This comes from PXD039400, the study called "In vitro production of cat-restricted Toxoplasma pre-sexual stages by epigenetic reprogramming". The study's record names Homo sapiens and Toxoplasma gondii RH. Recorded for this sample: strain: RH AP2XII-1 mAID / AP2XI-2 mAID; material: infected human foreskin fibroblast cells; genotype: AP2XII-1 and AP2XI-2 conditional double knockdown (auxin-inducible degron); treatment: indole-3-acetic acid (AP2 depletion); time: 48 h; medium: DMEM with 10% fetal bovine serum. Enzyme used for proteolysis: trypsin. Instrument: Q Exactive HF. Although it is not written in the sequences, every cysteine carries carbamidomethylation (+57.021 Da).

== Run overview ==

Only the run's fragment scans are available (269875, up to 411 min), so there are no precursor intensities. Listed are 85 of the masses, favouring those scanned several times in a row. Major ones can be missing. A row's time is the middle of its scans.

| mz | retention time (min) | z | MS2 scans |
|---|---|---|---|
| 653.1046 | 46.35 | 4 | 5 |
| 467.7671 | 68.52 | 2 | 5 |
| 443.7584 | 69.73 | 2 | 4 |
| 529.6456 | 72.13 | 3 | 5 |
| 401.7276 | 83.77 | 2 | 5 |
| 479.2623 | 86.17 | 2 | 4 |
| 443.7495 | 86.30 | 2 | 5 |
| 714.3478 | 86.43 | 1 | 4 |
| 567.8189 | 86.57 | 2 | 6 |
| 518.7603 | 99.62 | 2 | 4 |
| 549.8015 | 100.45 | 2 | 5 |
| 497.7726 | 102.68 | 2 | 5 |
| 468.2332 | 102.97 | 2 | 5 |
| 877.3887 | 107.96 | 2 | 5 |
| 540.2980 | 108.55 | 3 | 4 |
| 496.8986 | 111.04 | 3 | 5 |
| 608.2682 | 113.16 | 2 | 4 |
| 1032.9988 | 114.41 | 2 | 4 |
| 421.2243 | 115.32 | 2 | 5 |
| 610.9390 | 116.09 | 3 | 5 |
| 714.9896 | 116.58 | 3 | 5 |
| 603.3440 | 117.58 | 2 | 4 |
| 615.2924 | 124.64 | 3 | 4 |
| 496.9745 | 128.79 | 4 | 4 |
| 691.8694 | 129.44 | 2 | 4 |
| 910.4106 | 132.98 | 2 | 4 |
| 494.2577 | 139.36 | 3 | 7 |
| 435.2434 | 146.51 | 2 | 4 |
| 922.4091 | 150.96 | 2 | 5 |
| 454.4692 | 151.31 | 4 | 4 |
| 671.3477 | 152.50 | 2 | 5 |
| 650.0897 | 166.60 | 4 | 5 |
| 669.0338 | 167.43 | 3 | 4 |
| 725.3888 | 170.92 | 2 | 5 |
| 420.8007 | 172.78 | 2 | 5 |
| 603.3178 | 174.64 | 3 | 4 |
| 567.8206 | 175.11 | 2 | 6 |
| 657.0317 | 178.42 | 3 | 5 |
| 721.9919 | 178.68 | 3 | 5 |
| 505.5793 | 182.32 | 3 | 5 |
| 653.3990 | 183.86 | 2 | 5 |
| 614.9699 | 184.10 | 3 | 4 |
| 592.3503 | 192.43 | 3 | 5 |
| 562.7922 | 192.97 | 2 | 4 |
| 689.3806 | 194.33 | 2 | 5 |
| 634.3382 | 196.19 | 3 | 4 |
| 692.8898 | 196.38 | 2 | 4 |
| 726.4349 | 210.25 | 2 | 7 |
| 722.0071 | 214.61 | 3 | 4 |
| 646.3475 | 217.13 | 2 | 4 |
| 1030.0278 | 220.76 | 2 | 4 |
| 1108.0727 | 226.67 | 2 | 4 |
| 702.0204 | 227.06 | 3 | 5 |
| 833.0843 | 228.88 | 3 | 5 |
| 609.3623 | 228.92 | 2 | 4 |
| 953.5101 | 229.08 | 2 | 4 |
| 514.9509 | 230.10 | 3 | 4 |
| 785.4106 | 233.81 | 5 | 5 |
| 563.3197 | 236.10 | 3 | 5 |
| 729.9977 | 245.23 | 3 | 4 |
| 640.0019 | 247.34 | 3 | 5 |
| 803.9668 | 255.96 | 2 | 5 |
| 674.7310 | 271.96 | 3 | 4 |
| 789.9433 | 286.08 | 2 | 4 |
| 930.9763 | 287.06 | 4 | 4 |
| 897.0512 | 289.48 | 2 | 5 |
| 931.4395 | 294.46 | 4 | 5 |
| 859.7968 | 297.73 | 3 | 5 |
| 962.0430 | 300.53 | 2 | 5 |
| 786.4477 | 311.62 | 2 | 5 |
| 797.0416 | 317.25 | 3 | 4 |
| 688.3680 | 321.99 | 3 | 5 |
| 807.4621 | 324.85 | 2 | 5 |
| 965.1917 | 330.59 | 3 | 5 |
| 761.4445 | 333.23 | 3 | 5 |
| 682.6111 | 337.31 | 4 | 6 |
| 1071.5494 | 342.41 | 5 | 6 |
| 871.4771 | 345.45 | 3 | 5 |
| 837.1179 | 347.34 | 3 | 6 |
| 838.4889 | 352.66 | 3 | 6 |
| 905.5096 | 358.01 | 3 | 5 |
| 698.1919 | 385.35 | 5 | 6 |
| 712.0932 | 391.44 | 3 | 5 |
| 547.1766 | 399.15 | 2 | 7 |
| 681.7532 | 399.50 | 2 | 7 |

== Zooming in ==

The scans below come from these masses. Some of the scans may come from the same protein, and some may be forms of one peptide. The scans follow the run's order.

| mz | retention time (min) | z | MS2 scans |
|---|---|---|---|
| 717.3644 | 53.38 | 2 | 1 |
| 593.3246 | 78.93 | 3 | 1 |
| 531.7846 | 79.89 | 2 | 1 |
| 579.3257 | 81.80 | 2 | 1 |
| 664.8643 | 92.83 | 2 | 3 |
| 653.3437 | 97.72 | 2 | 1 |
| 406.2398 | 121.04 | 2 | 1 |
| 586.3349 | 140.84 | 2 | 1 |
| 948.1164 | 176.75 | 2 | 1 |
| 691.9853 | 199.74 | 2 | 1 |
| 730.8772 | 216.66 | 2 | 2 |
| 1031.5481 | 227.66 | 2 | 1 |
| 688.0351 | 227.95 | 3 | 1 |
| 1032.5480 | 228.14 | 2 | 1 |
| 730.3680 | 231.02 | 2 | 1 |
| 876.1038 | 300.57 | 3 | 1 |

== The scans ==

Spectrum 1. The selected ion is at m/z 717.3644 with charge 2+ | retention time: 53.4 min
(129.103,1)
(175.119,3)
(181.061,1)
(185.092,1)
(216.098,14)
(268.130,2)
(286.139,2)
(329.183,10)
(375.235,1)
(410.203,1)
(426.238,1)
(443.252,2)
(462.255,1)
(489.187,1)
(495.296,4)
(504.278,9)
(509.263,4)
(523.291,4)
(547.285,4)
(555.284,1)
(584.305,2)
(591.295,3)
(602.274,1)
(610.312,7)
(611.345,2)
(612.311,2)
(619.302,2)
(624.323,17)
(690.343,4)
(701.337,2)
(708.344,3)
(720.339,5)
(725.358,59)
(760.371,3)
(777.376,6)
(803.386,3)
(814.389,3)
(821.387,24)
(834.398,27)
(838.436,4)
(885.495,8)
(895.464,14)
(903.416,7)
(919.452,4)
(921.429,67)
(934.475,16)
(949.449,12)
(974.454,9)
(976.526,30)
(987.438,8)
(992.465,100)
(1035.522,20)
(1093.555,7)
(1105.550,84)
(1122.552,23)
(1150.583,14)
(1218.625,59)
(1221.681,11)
Interpretation: SQILASGSADETVR
Assignment confidence: high
Protein: WD domain, G-beta repeat-containing protein (BN1205_083310, B9PTP8, Toxoplasma gondii)
Ion assignments: 175.119 = y1; 216.098 = b2; 329.183 = b3; 375.235 = y3; 495.296 = b5-H2O; 504.278 = y4; 602.274 = y5-NH3; 619.302 = y5; 690.343 = y6; 777.376 = y7; 834.398 = y8; 903.416 = y9-H2O; 921.429 = y9; 974.454 = y10-H2O; 992.465 = y10; 1105.550 = y11; 1218.625 = y12

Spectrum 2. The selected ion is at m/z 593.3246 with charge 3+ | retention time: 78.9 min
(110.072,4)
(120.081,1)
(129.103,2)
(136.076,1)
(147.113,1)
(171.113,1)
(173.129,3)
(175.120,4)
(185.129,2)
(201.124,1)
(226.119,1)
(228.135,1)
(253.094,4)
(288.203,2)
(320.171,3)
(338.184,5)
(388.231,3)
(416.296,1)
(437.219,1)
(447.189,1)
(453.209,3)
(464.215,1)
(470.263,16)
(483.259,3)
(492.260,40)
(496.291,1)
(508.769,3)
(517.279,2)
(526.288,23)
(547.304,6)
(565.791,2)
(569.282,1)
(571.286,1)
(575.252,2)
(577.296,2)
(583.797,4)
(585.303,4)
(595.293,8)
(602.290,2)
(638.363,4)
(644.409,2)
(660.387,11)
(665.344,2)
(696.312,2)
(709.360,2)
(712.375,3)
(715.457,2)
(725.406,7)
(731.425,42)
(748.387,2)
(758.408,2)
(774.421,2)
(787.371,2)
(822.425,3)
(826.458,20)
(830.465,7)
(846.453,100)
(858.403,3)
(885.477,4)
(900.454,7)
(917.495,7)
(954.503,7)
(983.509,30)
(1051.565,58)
Interpretation: LAVAGVTDPQTSLHGVGR
Assignment confidence: high
Protein: RNA recognition motif-containing protein (TGRH88_058800, A0A7J6JT16, Toxoplasma gondii)
Ion assignments: 110.072 = H immonium; 175.120 = y1; 185.129 = b2; 228.135 = VAG internal; 320.171 = SLH-H2O internal; 338.184 = SLH internal; 388.231 = y4; 517.279 = y10-H2O²⁺; 526.288 = y10²⁺; 583.797 = y11²⁺; 712.375 = y14²⁺; 725.406 = y7; 826.458 = y8; 954.503 = y9; 1051.565 = y10

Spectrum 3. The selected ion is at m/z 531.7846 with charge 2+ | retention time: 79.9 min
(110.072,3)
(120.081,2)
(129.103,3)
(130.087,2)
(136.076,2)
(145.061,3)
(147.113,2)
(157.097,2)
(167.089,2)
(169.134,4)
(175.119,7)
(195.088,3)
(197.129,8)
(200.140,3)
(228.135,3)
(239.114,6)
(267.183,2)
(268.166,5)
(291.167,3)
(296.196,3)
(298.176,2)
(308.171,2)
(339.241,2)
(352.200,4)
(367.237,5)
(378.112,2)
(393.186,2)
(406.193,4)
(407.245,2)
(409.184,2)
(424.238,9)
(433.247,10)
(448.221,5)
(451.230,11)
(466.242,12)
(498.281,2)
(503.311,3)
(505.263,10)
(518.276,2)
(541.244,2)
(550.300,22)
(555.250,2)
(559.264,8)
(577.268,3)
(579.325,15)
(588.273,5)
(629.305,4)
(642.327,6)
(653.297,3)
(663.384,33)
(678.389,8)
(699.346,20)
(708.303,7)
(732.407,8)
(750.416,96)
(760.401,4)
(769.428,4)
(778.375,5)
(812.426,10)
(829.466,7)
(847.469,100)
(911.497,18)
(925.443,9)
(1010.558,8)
Interpretation: SGAPSLVFER
Assignment confidence: high
Protein: WD domain, G-beta repeat-containing protein (BN1205_083310, B9PTP8, Toxoplasma gondii)
Ion assignments: 120.081 = F immonium; 145.061 = b2; 175.119 = y1; 298.176 = PSL internal; 424.238 = y7²⁺; 451.230 = y3; 550.300 = y4; 663.384 = y5; 732.407 = y6-H2O; 750.416 = y6; 829.466 = y7-H2O; 847.469 = y7

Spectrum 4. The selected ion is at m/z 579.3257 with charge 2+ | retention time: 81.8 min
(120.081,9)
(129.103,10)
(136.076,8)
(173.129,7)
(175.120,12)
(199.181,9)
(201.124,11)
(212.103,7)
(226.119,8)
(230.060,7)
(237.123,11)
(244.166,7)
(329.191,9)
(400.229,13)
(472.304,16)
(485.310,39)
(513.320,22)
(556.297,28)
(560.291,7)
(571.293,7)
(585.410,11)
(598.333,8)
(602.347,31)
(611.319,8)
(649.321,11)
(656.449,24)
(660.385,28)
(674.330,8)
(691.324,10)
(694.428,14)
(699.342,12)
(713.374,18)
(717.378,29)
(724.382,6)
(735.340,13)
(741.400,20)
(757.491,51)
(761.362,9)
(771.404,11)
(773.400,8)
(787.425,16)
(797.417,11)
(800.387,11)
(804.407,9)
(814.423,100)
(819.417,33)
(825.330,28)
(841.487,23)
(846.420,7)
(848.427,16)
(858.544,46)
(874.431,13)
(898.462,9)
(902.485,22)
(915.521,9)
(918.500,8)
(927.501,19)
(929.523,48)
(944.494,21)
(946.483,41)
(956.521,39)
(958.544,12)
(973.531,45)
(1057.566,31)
Interpretation: ALANQFLAPGR
Assignment confidence: fairly high
Ion assignments: 120.081 = F immonium; 175.120 = y1; 329.191 = y3; 400.229 = y4; 513.320 = y5; 660.385 = y6; 741.400 = b7-NH3; 771.404 = y7-NH3; 902.485 = y8; 973.531 = y9

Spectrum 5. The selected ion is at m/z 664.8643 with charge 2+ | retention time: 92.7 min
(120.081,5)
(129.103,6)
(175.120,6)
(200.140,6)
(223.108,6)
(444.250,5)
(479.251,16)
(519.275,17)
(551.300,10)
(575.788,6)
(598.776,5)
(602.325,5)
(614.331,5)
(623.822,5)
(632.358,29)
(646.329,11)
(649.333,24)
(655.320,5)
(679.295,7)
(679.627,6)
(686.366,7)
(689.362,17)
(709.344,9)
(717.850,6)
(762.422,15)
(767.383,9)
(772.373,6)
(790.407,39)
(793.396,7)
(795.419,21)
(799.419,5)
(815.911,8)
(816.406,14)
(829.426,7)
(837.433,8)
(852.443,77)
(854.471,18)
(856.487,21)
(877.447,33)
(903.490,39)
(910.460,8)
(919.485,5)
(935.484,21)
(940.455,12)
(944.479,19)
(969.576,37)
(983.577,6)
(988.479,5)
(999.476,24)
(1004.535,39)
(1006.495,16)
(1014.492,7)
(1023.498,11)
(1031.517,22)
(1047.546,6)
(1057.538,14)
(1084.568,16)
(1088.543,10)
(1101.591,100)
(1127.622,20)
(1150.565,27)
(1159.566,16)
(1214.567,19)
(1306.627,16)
Interpretation: NLPTLTSANELR
Assignment confidence: high
Protein: RNA recognition motif-containing protein (TGRH88_058800, A0A7J6JT16, Toxoplasma gondii)
Ion assignments: 175.120 = y1; 200.140 = a2; 551.300 = y10²⁺; 602.325 = y5; 689.362 = y6; 790.407 = y7; 903.490 = y8; 1004.535 = y9; 1084.568 = y10-NH3; 1101.591 = y10

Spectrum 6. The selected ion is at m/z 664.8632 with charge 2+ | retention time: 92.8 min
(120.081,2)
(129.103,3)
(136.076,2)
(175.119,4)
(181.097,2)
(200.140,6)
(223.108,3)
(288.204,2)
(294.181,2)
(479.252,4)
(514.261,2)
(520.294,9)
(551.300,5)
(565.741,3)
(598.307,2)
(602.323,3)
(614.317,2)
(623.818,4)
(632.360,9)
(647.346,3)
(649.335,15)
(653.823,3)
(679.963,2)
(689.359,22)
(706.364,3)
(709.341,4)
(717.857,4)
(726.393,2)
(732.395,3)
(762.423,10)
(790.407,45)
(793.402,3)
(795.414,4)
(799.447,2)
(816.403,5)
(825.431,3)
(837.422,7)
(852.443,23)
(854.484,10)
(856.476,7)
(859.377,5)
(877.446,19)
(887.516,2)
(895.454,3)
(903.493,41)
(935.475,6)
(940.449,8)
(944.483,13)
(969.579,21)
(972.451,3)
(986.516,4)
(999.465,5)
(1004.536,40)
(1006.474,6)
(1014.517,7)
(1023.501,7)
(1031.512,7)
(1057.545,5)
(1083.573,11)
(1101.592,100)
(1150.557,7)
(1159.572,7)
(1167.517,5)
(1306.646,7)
Same precursor as scan 5 and at about the same time. Shared peaks include scan 5's y1, y5, y6, y7, y8, y9, y10 and y10²⁺.
Interpretation: NLPTLTSANELR
Assignment confidence: high
Protein: RNA recognition motif-containing protein (TGRH88_058800, A0A7J6JT16, Toxoplasma gondii)
Ion assignments: 175.119 = y1; 200.140 = a2; 288.204 = y2; 514.261 = y4-NH3; 551.300 = y10²⁺; 602.323 = y5; 689.359 = y6; 790.407 = y7; 895.454 = b9-NH3; 903.493 = y8; 1004.536 = y9; 1083.573 = y10-H2O; 1101.592 = y10

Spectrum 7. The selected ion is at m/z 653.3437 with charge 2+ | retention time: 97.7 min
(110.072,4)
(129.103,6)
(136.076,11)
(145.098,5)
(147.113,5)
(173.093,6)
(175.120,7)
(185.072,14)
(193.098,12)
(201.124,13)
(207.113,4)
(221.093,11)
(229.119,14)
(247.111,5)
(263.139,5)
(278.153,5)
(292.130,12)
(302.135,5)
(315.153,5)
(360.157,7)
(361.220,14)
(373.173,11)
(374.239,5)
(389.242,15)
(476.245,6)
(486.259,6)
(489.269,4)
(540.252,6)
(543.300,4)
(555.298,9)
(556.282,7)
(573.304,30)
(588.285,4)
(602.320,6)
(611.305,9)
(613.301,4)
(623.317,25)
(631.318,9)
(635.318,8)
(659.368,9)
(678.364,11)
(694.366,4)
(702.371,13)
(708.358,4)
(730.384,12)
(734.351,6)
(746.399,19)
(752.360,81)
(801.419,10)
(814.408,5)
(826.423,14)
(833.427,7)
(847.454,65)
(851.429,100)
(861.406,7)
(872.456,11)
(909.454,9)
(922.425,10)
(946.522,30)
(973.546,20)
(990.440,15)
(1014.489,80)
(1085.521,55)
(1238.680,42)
Interpretation: DLMVTSGIDGVAK
Assignment confidence: high
Protein: WD domain, G-beta repeat-containing protein (BN1205_083310, B9PTP8, Toxoplasma gondii)
Ion assignments: 129.103 = y1-H2O; 147.113 = y1; 201.124 = a2; 229.119 = b2; 360.157 = b3; 374.239 = y4; 489.269 = y5; 659.368 = y7; 746.399 = y8; 847.454 = y9; 946.522 = y10
Probable second peptide in the scan: GYAYVEFDSVR (2+, m/z 653.31): 175.120 = y1; 221.093 = b2; 292.130 = b3; 361.220 = y3; 476.245 = y4; 623.317 = y5; 752.360 = y6; 851.429 = y7; 1014.489 = y8; 1085.521 = y9

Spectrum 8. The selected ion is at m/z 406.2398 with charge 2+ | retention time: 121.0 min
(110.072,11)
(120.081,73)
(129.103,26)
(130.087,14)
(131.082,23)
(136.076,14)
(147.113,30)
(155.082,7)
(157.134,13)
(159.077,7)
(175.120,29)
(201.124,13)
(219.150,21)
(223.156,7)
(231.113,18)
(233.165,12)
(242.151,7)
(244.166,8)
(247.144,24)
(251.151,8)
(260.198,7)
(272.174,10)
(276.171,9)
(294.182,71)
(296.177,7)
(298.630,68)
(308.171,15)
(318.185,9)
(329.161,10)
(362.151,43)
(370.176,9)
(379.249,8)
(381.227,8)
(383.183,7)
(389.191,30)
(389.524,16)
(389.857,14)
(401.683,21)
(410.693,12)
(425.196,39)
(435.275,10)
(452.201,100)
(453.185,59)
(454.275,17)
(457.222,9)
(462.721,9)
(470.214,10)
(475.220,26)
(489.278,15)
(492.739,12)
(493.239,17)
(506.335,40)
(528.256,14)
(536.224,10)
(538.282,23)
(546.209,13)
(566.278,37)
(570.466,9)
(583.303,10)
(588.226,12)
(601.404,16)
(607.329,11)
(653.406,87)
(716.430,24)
Interpretation: SAFVIFK
Assignment confidence: fairly high
Protein: RNA recognition motif-containing protein (TGRH88_058800, A0A7J6JT16, Toxoplasma gondii)
Ion assignments: 120.081 = F immonium; 129.103 = y1-H2O; 130.087 = y1-NH3; 131.082 = a2; 147.113 = y1; 159.077 = b2; 276.171 = y2-H2O; 294.182 = y2; 318.185 = AFV internal; 506.335 = y4; 653.406 = y5

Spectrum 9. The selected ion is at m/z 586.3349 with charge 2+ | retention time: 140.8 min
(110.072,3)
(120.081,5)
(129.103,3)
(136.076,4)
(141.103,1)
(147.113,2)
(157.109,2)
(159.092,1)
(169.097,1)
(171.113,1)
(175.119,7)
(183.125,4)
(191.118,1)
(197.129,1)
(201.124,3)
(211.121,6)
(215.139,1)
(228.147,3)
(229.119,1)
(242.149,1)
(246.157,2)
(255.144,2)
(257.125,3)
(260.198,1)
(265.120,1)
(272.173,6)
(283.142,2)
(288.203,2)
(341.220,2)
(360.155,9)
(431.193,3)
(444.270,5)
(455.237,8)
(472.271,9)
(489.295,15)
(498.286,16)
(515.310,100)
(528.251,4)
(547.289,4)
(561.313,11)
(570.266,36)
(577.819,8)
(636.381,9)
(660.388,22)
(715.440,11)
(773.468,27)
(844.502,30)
Interpretation: AANAALVWSLR
Assignment confidence: high
Protein: WD domain, G-beta repeat-containing protein (BN1205_083310, B9PTP8, Toxoplasma gondii)
Ion assignments: 157.109 = y1-H2O; 159.092 = W immonium; 175.119 = y1; 257.125 = b3; 288.203 = y2; 561.313 = y4; 577.819 = prec-NH3²⁺; 660.388 = y5; 773.468 = y6; 844.502 = y7

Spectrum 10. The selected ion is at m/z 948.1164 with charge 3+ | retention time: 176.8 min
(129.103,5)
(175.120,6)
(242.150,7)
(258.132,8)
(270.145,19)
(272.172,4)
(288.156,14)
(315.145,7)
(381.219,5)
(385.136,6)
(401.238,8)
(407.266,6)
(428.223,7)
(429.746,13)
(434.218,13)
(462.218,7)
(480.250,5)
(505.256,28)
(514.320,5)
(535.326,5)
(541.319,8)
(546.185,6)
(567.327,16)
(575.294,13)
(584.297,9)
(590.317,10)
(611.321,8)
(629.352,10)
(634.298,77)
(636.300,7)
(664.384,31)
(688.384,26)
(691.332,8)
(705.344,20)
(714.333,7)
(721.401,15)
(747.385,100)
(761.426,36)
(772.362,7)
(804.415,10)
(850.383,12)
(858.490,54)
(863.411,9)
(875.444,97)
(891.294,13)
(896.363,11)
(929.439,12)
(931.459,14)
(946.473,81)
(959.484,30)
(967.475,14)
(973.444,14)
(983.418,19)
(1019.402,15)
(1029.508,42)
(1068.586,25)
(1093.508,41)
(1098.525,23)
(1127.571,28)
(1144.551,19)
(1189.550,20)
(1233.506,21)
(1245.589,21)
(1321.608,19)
Interpretation: unknown

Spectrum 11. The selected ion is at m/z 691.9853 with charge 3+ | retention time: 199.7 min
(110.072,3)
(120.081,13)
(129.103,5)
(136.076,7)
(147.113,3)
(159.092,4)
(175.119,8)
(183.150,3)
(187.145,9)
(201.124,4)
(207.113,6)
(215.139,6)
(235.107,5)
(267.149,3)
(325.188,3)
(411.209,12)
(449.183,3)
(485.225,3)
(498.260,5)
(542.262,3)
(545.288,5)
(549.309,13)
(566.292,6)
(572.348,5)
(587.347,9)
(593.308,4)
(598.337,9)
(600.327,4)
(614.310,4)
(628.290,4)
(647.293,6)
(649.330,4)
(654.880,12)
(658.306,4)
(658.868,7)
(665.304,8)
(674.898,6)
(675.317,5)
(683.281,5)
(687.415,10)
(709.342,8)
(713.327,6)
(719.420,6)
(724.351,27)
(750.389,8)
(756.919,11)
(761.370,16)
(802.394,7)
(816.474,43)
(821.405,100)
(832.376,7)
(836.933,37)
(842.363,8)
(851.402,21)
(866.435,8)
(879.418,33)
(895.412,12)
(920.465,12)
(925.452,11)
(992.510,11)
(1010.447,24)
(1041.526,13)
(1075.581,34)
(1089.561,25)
Interpretation: no reliable match

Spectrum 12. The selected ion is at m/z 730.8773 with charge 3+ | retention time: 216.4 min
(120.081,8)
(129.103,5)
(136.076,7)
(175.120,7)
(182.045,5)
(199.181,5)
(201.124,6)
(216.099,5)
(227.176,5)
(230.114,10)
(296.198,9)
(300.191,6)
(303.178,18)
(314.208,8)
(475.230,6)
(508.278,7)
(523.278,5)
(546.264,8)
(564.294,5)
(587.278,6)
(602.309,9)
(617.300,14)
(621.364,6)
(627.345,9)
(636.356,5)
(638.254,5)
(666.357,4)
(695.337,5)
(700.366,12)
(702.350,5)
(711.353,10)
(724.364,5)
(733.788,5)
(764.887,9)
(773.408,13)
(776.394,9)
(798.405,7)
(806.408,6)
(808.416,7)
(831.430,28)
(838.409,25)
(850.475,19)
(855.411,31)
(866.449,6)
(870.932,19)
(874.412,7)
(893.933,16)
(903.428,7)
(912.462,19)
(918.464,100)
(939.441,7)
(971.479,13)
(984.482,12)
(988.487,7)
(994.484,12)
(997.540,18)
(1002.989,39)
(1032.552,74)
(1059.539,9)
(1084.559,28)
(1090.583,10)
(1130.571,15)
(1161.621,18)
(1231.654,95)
Interpretation: unassigned
Seems to contain ions of: ILSLLSTLAAGDQR (2+, m/z 729.42): 175.120 = y1; 227.176 = b2; 303.178 = y2; 314.208 = b3; 546.264 = y5; 617.300 = y6; 831.430 = y8; 918.464 = y9

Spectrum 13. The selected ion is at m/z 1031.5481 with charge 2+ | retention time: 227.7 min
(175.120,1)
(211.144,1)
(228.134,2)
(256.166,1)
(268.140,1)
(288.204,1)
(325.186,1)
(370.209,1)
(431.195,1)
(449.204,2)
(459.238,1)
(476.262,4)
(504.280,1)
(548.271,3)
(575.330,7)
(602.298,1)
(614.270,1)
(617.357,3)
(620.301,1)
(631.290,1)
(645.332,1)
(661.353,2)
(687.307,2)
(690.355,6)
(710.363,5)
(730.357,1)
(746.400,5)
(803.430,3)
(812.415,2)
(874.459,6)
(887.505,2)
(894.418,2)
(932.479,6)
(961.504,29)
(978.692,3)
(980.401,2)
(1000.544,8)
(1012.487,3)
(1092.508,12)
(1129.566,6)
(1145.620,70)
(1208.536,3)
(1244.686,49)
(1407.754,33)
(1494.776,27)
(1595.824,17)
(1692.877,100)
Interpretation: AALNPTSYVLASQELSELR
Assignment confidence: high
Protein: WD domain, G-beta repeat-containing protein (BN1205_083310, B9PTP8, Toxoplasma gondii)
Ion assignments: 175.120 = y1; 228.134 = LN internal; 256.166 = b3; 288.204 = y2; 325.186 = LNP internal; 370.209 = b4; 449.204 = PTSY internal; 504.280 = y4; 548.271 = PTSYV internal; 617.357 = y5; 661.353 = PTSYVL internal; 746.400 = y6; 874.459 = y7; 961.504 = y8; 1145.620 = y10; 1244.686 = y11; 1407.754 = y12; 1494.776 = y13; 1595.824 = y14; 1692.877 = y15

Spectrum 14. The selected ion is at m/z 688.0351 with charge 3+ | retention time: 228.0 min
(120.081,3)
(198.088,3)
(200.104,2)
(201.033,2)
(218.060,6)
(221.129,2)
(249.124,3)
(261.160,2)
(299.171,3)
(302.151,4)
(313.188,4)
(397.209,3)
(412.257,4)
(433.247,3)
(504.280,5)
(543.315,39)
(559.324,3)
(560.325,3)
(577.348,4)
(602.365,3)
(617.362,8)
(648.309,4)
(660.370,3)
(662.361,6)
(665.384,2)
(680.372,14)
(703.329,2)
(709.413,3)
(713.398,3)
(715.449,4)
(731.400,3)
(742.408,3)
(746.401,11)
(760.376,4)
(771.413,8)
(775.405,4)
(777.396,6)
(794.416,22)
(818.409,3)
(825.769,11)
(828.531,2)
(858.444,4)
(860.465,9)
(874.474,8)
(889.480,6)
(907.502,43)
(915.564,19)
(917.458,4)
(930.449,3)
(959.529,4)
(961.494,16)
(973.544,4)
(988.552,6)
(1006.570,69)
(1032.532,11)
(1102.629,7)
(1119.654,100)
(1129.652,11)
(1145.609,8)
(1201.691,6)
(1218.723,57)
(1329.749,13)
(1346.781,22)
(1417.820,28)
Same neutral mass as scan 13, in a different charge state and at about the same time. Shared peaks include scan 13's y4, y5, y6, y7, y8 and y10.
Interpretation: AALNPTSYVLASQELSELR
Assignment confidence: fairly high
Protein: WD domain, G-beta repeat-containing protein (BN1205_083310, B9PTP8, Toxoplasma gondii)
Ion assignments: 504.280 = y4; 617.362 = y5; 746.401 = y6; 818.409 = b8; 874.474 = y7; 889.480 = a9; 917.458 = b9; 961.494 = y8; 1032.532 = y9; 1145.609 = y10

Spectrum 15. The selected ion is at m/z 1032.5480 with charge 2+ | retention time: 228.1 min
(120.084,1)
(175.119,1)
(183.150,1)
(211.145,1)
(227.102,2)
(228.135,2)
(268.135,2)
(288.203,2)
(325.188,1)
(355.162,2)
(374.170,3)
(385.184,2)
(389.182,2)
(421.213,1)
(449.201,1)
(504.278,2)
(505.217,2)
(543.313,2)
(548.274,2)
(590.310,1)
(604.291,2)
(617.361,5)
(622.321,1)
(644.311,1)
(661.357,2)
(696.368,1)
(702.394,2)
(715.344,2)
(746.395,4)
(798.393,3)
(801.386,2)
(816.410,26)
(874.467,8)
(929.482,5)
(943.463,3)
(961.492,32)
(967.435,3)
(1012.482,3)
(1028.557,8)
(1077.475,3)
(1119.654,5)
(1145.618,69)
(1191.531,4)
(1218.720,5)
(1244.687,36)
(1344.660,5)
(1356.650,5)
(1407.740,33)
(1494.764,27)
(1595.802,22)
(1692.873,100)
Interpretation: AALNPTSYVLASQELSELR isolated at M+2
Assignment confidence: fairly high
Other possibilities: AALN[Deamidated]PTSYVLASQELSELR isolated at M+1 - very low
Protein: WD domain, G-beta repeat-containing protein (BN1205_083310, B9PTP8, Toxoplasma gondii)
Ion assignments under the best match: 175.119 = y1; 228.135 = LN internal; 288.203 = y2; 325.188 = LNP internal; 449.201 = PTSY internal; 504.278 = y4; 548.274 = PTSYV internal; 617.361 = y5; 661.357 = PTSYVL internal; 746.395 = y6; 801.386 = b8-NH3; 874.467 = y7; 961.492 = y8; 1145.618 = y10; 1244.687 = y11; 1407.740 = y12; 1494.764 = y13; 1595.802 = y14; 1692.873 = y15

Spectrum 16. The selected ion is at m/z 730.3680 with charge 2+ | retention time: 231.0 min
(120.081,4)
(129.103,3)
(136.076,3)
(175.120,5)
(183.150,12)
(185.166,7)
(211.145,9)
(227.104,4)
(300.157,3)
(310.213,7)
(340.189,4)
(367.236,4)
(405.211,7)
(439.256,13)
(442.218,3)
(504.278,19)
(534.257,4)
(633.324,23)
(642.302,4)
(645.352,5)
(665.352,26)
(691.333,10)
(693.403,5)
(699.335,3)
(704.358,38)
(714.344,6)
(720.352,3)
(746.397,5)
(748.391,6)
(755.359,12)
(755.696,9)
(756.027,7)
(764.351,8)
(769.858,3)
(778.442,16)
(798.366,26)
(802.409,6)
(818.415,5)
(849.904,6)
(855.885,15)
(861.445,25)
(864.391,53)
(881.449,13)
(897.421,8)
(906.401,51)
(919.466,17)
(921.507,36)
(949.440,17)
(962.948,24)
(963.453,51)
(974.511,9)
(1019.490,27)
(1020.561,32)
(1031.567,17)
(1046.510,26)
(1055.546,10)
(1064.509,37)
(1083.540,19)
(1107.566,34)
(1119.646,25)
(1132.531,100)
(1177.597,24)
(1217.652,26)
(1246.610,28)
Interpretation: LLDPCAEMELLR
Assignment confidence: very low
Other possibilities: PEKWMPRSAAMR - very low
Protein: Isoform 3 of PWWP domain-containing DNA repair factor 3A (PWWP3A, Q2TAK8-3, Homo sapiens), if the peptide is right
Ion assignments under the best match: 175.120 = y1; 439.256 = b4; 861.445 = y7

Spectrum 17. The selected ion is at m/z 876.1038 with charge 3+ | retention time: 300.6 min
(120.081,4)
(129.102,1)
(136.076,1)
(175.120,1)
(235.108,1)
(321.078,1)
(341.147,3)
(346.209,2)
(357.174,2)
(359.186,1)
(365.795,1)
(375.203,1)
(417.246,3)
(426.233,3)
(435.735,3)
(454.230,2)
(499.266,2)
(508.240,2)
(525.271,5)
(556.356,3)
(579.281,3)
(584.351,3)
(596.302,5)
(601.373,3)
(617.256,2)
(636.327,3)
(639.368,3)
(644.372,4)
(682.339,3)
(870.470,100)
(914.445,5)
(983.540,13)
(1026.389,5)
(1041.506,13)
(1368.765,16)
Interpretation: LLLNFLGM[Oxidation]CTSDDFLPENLAAQK
Assignment confidence: fairly high
Protein: RNA recognition motif-containing protein (TGRH88_058800, A0A7J6JT16, Toxoplasma gondii)
Ion assignments: 120.081 = F immonium; 129.102 = y1-H2O; 341.147 = PEN internal; 346.209 = y3; 357.174 = ENL internal; 375.203 = LNF internal; 417.246 = y4; 435.735 = y8²⁺; 454.230 = LPEN internal; 525.271 = PENLA internal; 584.351 = b5-NH3; 596.302 = PENLAA internal; 601.373 = b5; 644.372 = y6; 870.470 = y8; 983.540 = y9

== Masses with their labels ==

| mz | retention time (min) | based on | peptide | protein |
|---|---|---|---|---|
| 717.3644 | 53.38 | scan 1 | SQILASGSADETVR | WD domain, G-beta repeat-containing protein (B9PTP8) |
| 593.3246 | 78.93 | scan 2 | LAVAGVTDPQTSLHGVGR | RNA recognition motif-containing protein (A0A7J6JT16) |
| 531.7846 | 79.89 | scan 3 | SGAPSLVFER | WD domain, G-beta repeat-containing protein (B9PTP8) |
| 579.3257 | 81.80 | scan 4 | ALANQFLAPGR | - |
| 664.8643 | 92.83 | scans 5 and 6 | NLPTLTSANELR | RNA recognition motif-containing protein (A0A7J6JT16) |
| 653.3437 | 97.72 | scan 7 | DLMVTSGIDGVAK | WD domain, G-beta repeat-containing protein (B9PTP8) |
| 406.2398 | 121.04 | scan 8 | SAFVIFK | RNA recognition motif-containing protein (A0A7J6JT16) |
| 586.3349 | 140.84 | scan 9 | AANAALVWSLR | WD domain, G-beta repeat-containing protein (B9PTP8) |
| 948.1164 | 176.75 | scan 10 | unknown | - |
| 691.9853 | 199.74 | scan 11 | unknown | - |
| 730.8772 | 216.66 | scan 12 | unknown | - |
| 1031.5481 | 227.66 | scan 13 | AALNPTSYVLASQELSELR | WD domain, G-beta repeat-containing protein (B9PTP8) |
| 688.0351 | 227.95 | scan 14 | AALNPTSYVLASQELSELR | WD domain, G-beta repeat-containing protein (B9PTP8) |
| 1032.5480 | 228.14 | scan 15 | AALNPTSYVLASQELSELR isolated at M+2 | WD domain, G-beta repeat-containing protein (B9PTP8) |
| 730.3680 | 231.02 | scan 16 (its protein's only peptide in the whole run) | LLDPCAEMELLR (only a guess) | PWWP3A, if the peptide is right (rests on one peptide) |
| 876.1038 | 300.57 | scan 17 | LLLNFLGM[Oxidation]CTSDDFLPENLAAQK | RNA recognition motif-containing protein (A0A7J6JT16) |

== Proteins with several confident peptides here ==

- Scans 1, 3, 7, 9, 13, 14 and 15: 5 peptides of WD domain, G-beta repeat-containing protein (BN1205_083310, B9PTP8, Toxoplasma gondii). These scans cover residues 20-38, 293-306, 410-420, 436-448 and 475-484 of its 530 residues.
- Scans 2, 5, 6, 8 and 17: 4 peptides of RNA recognition motif-containing protein (TGRH88_058800, A0A7J6JT16, Toxoplasma gondii). These scans cover residues 205-211, 381-392, 510-532 and 624-641 of its 752 residues.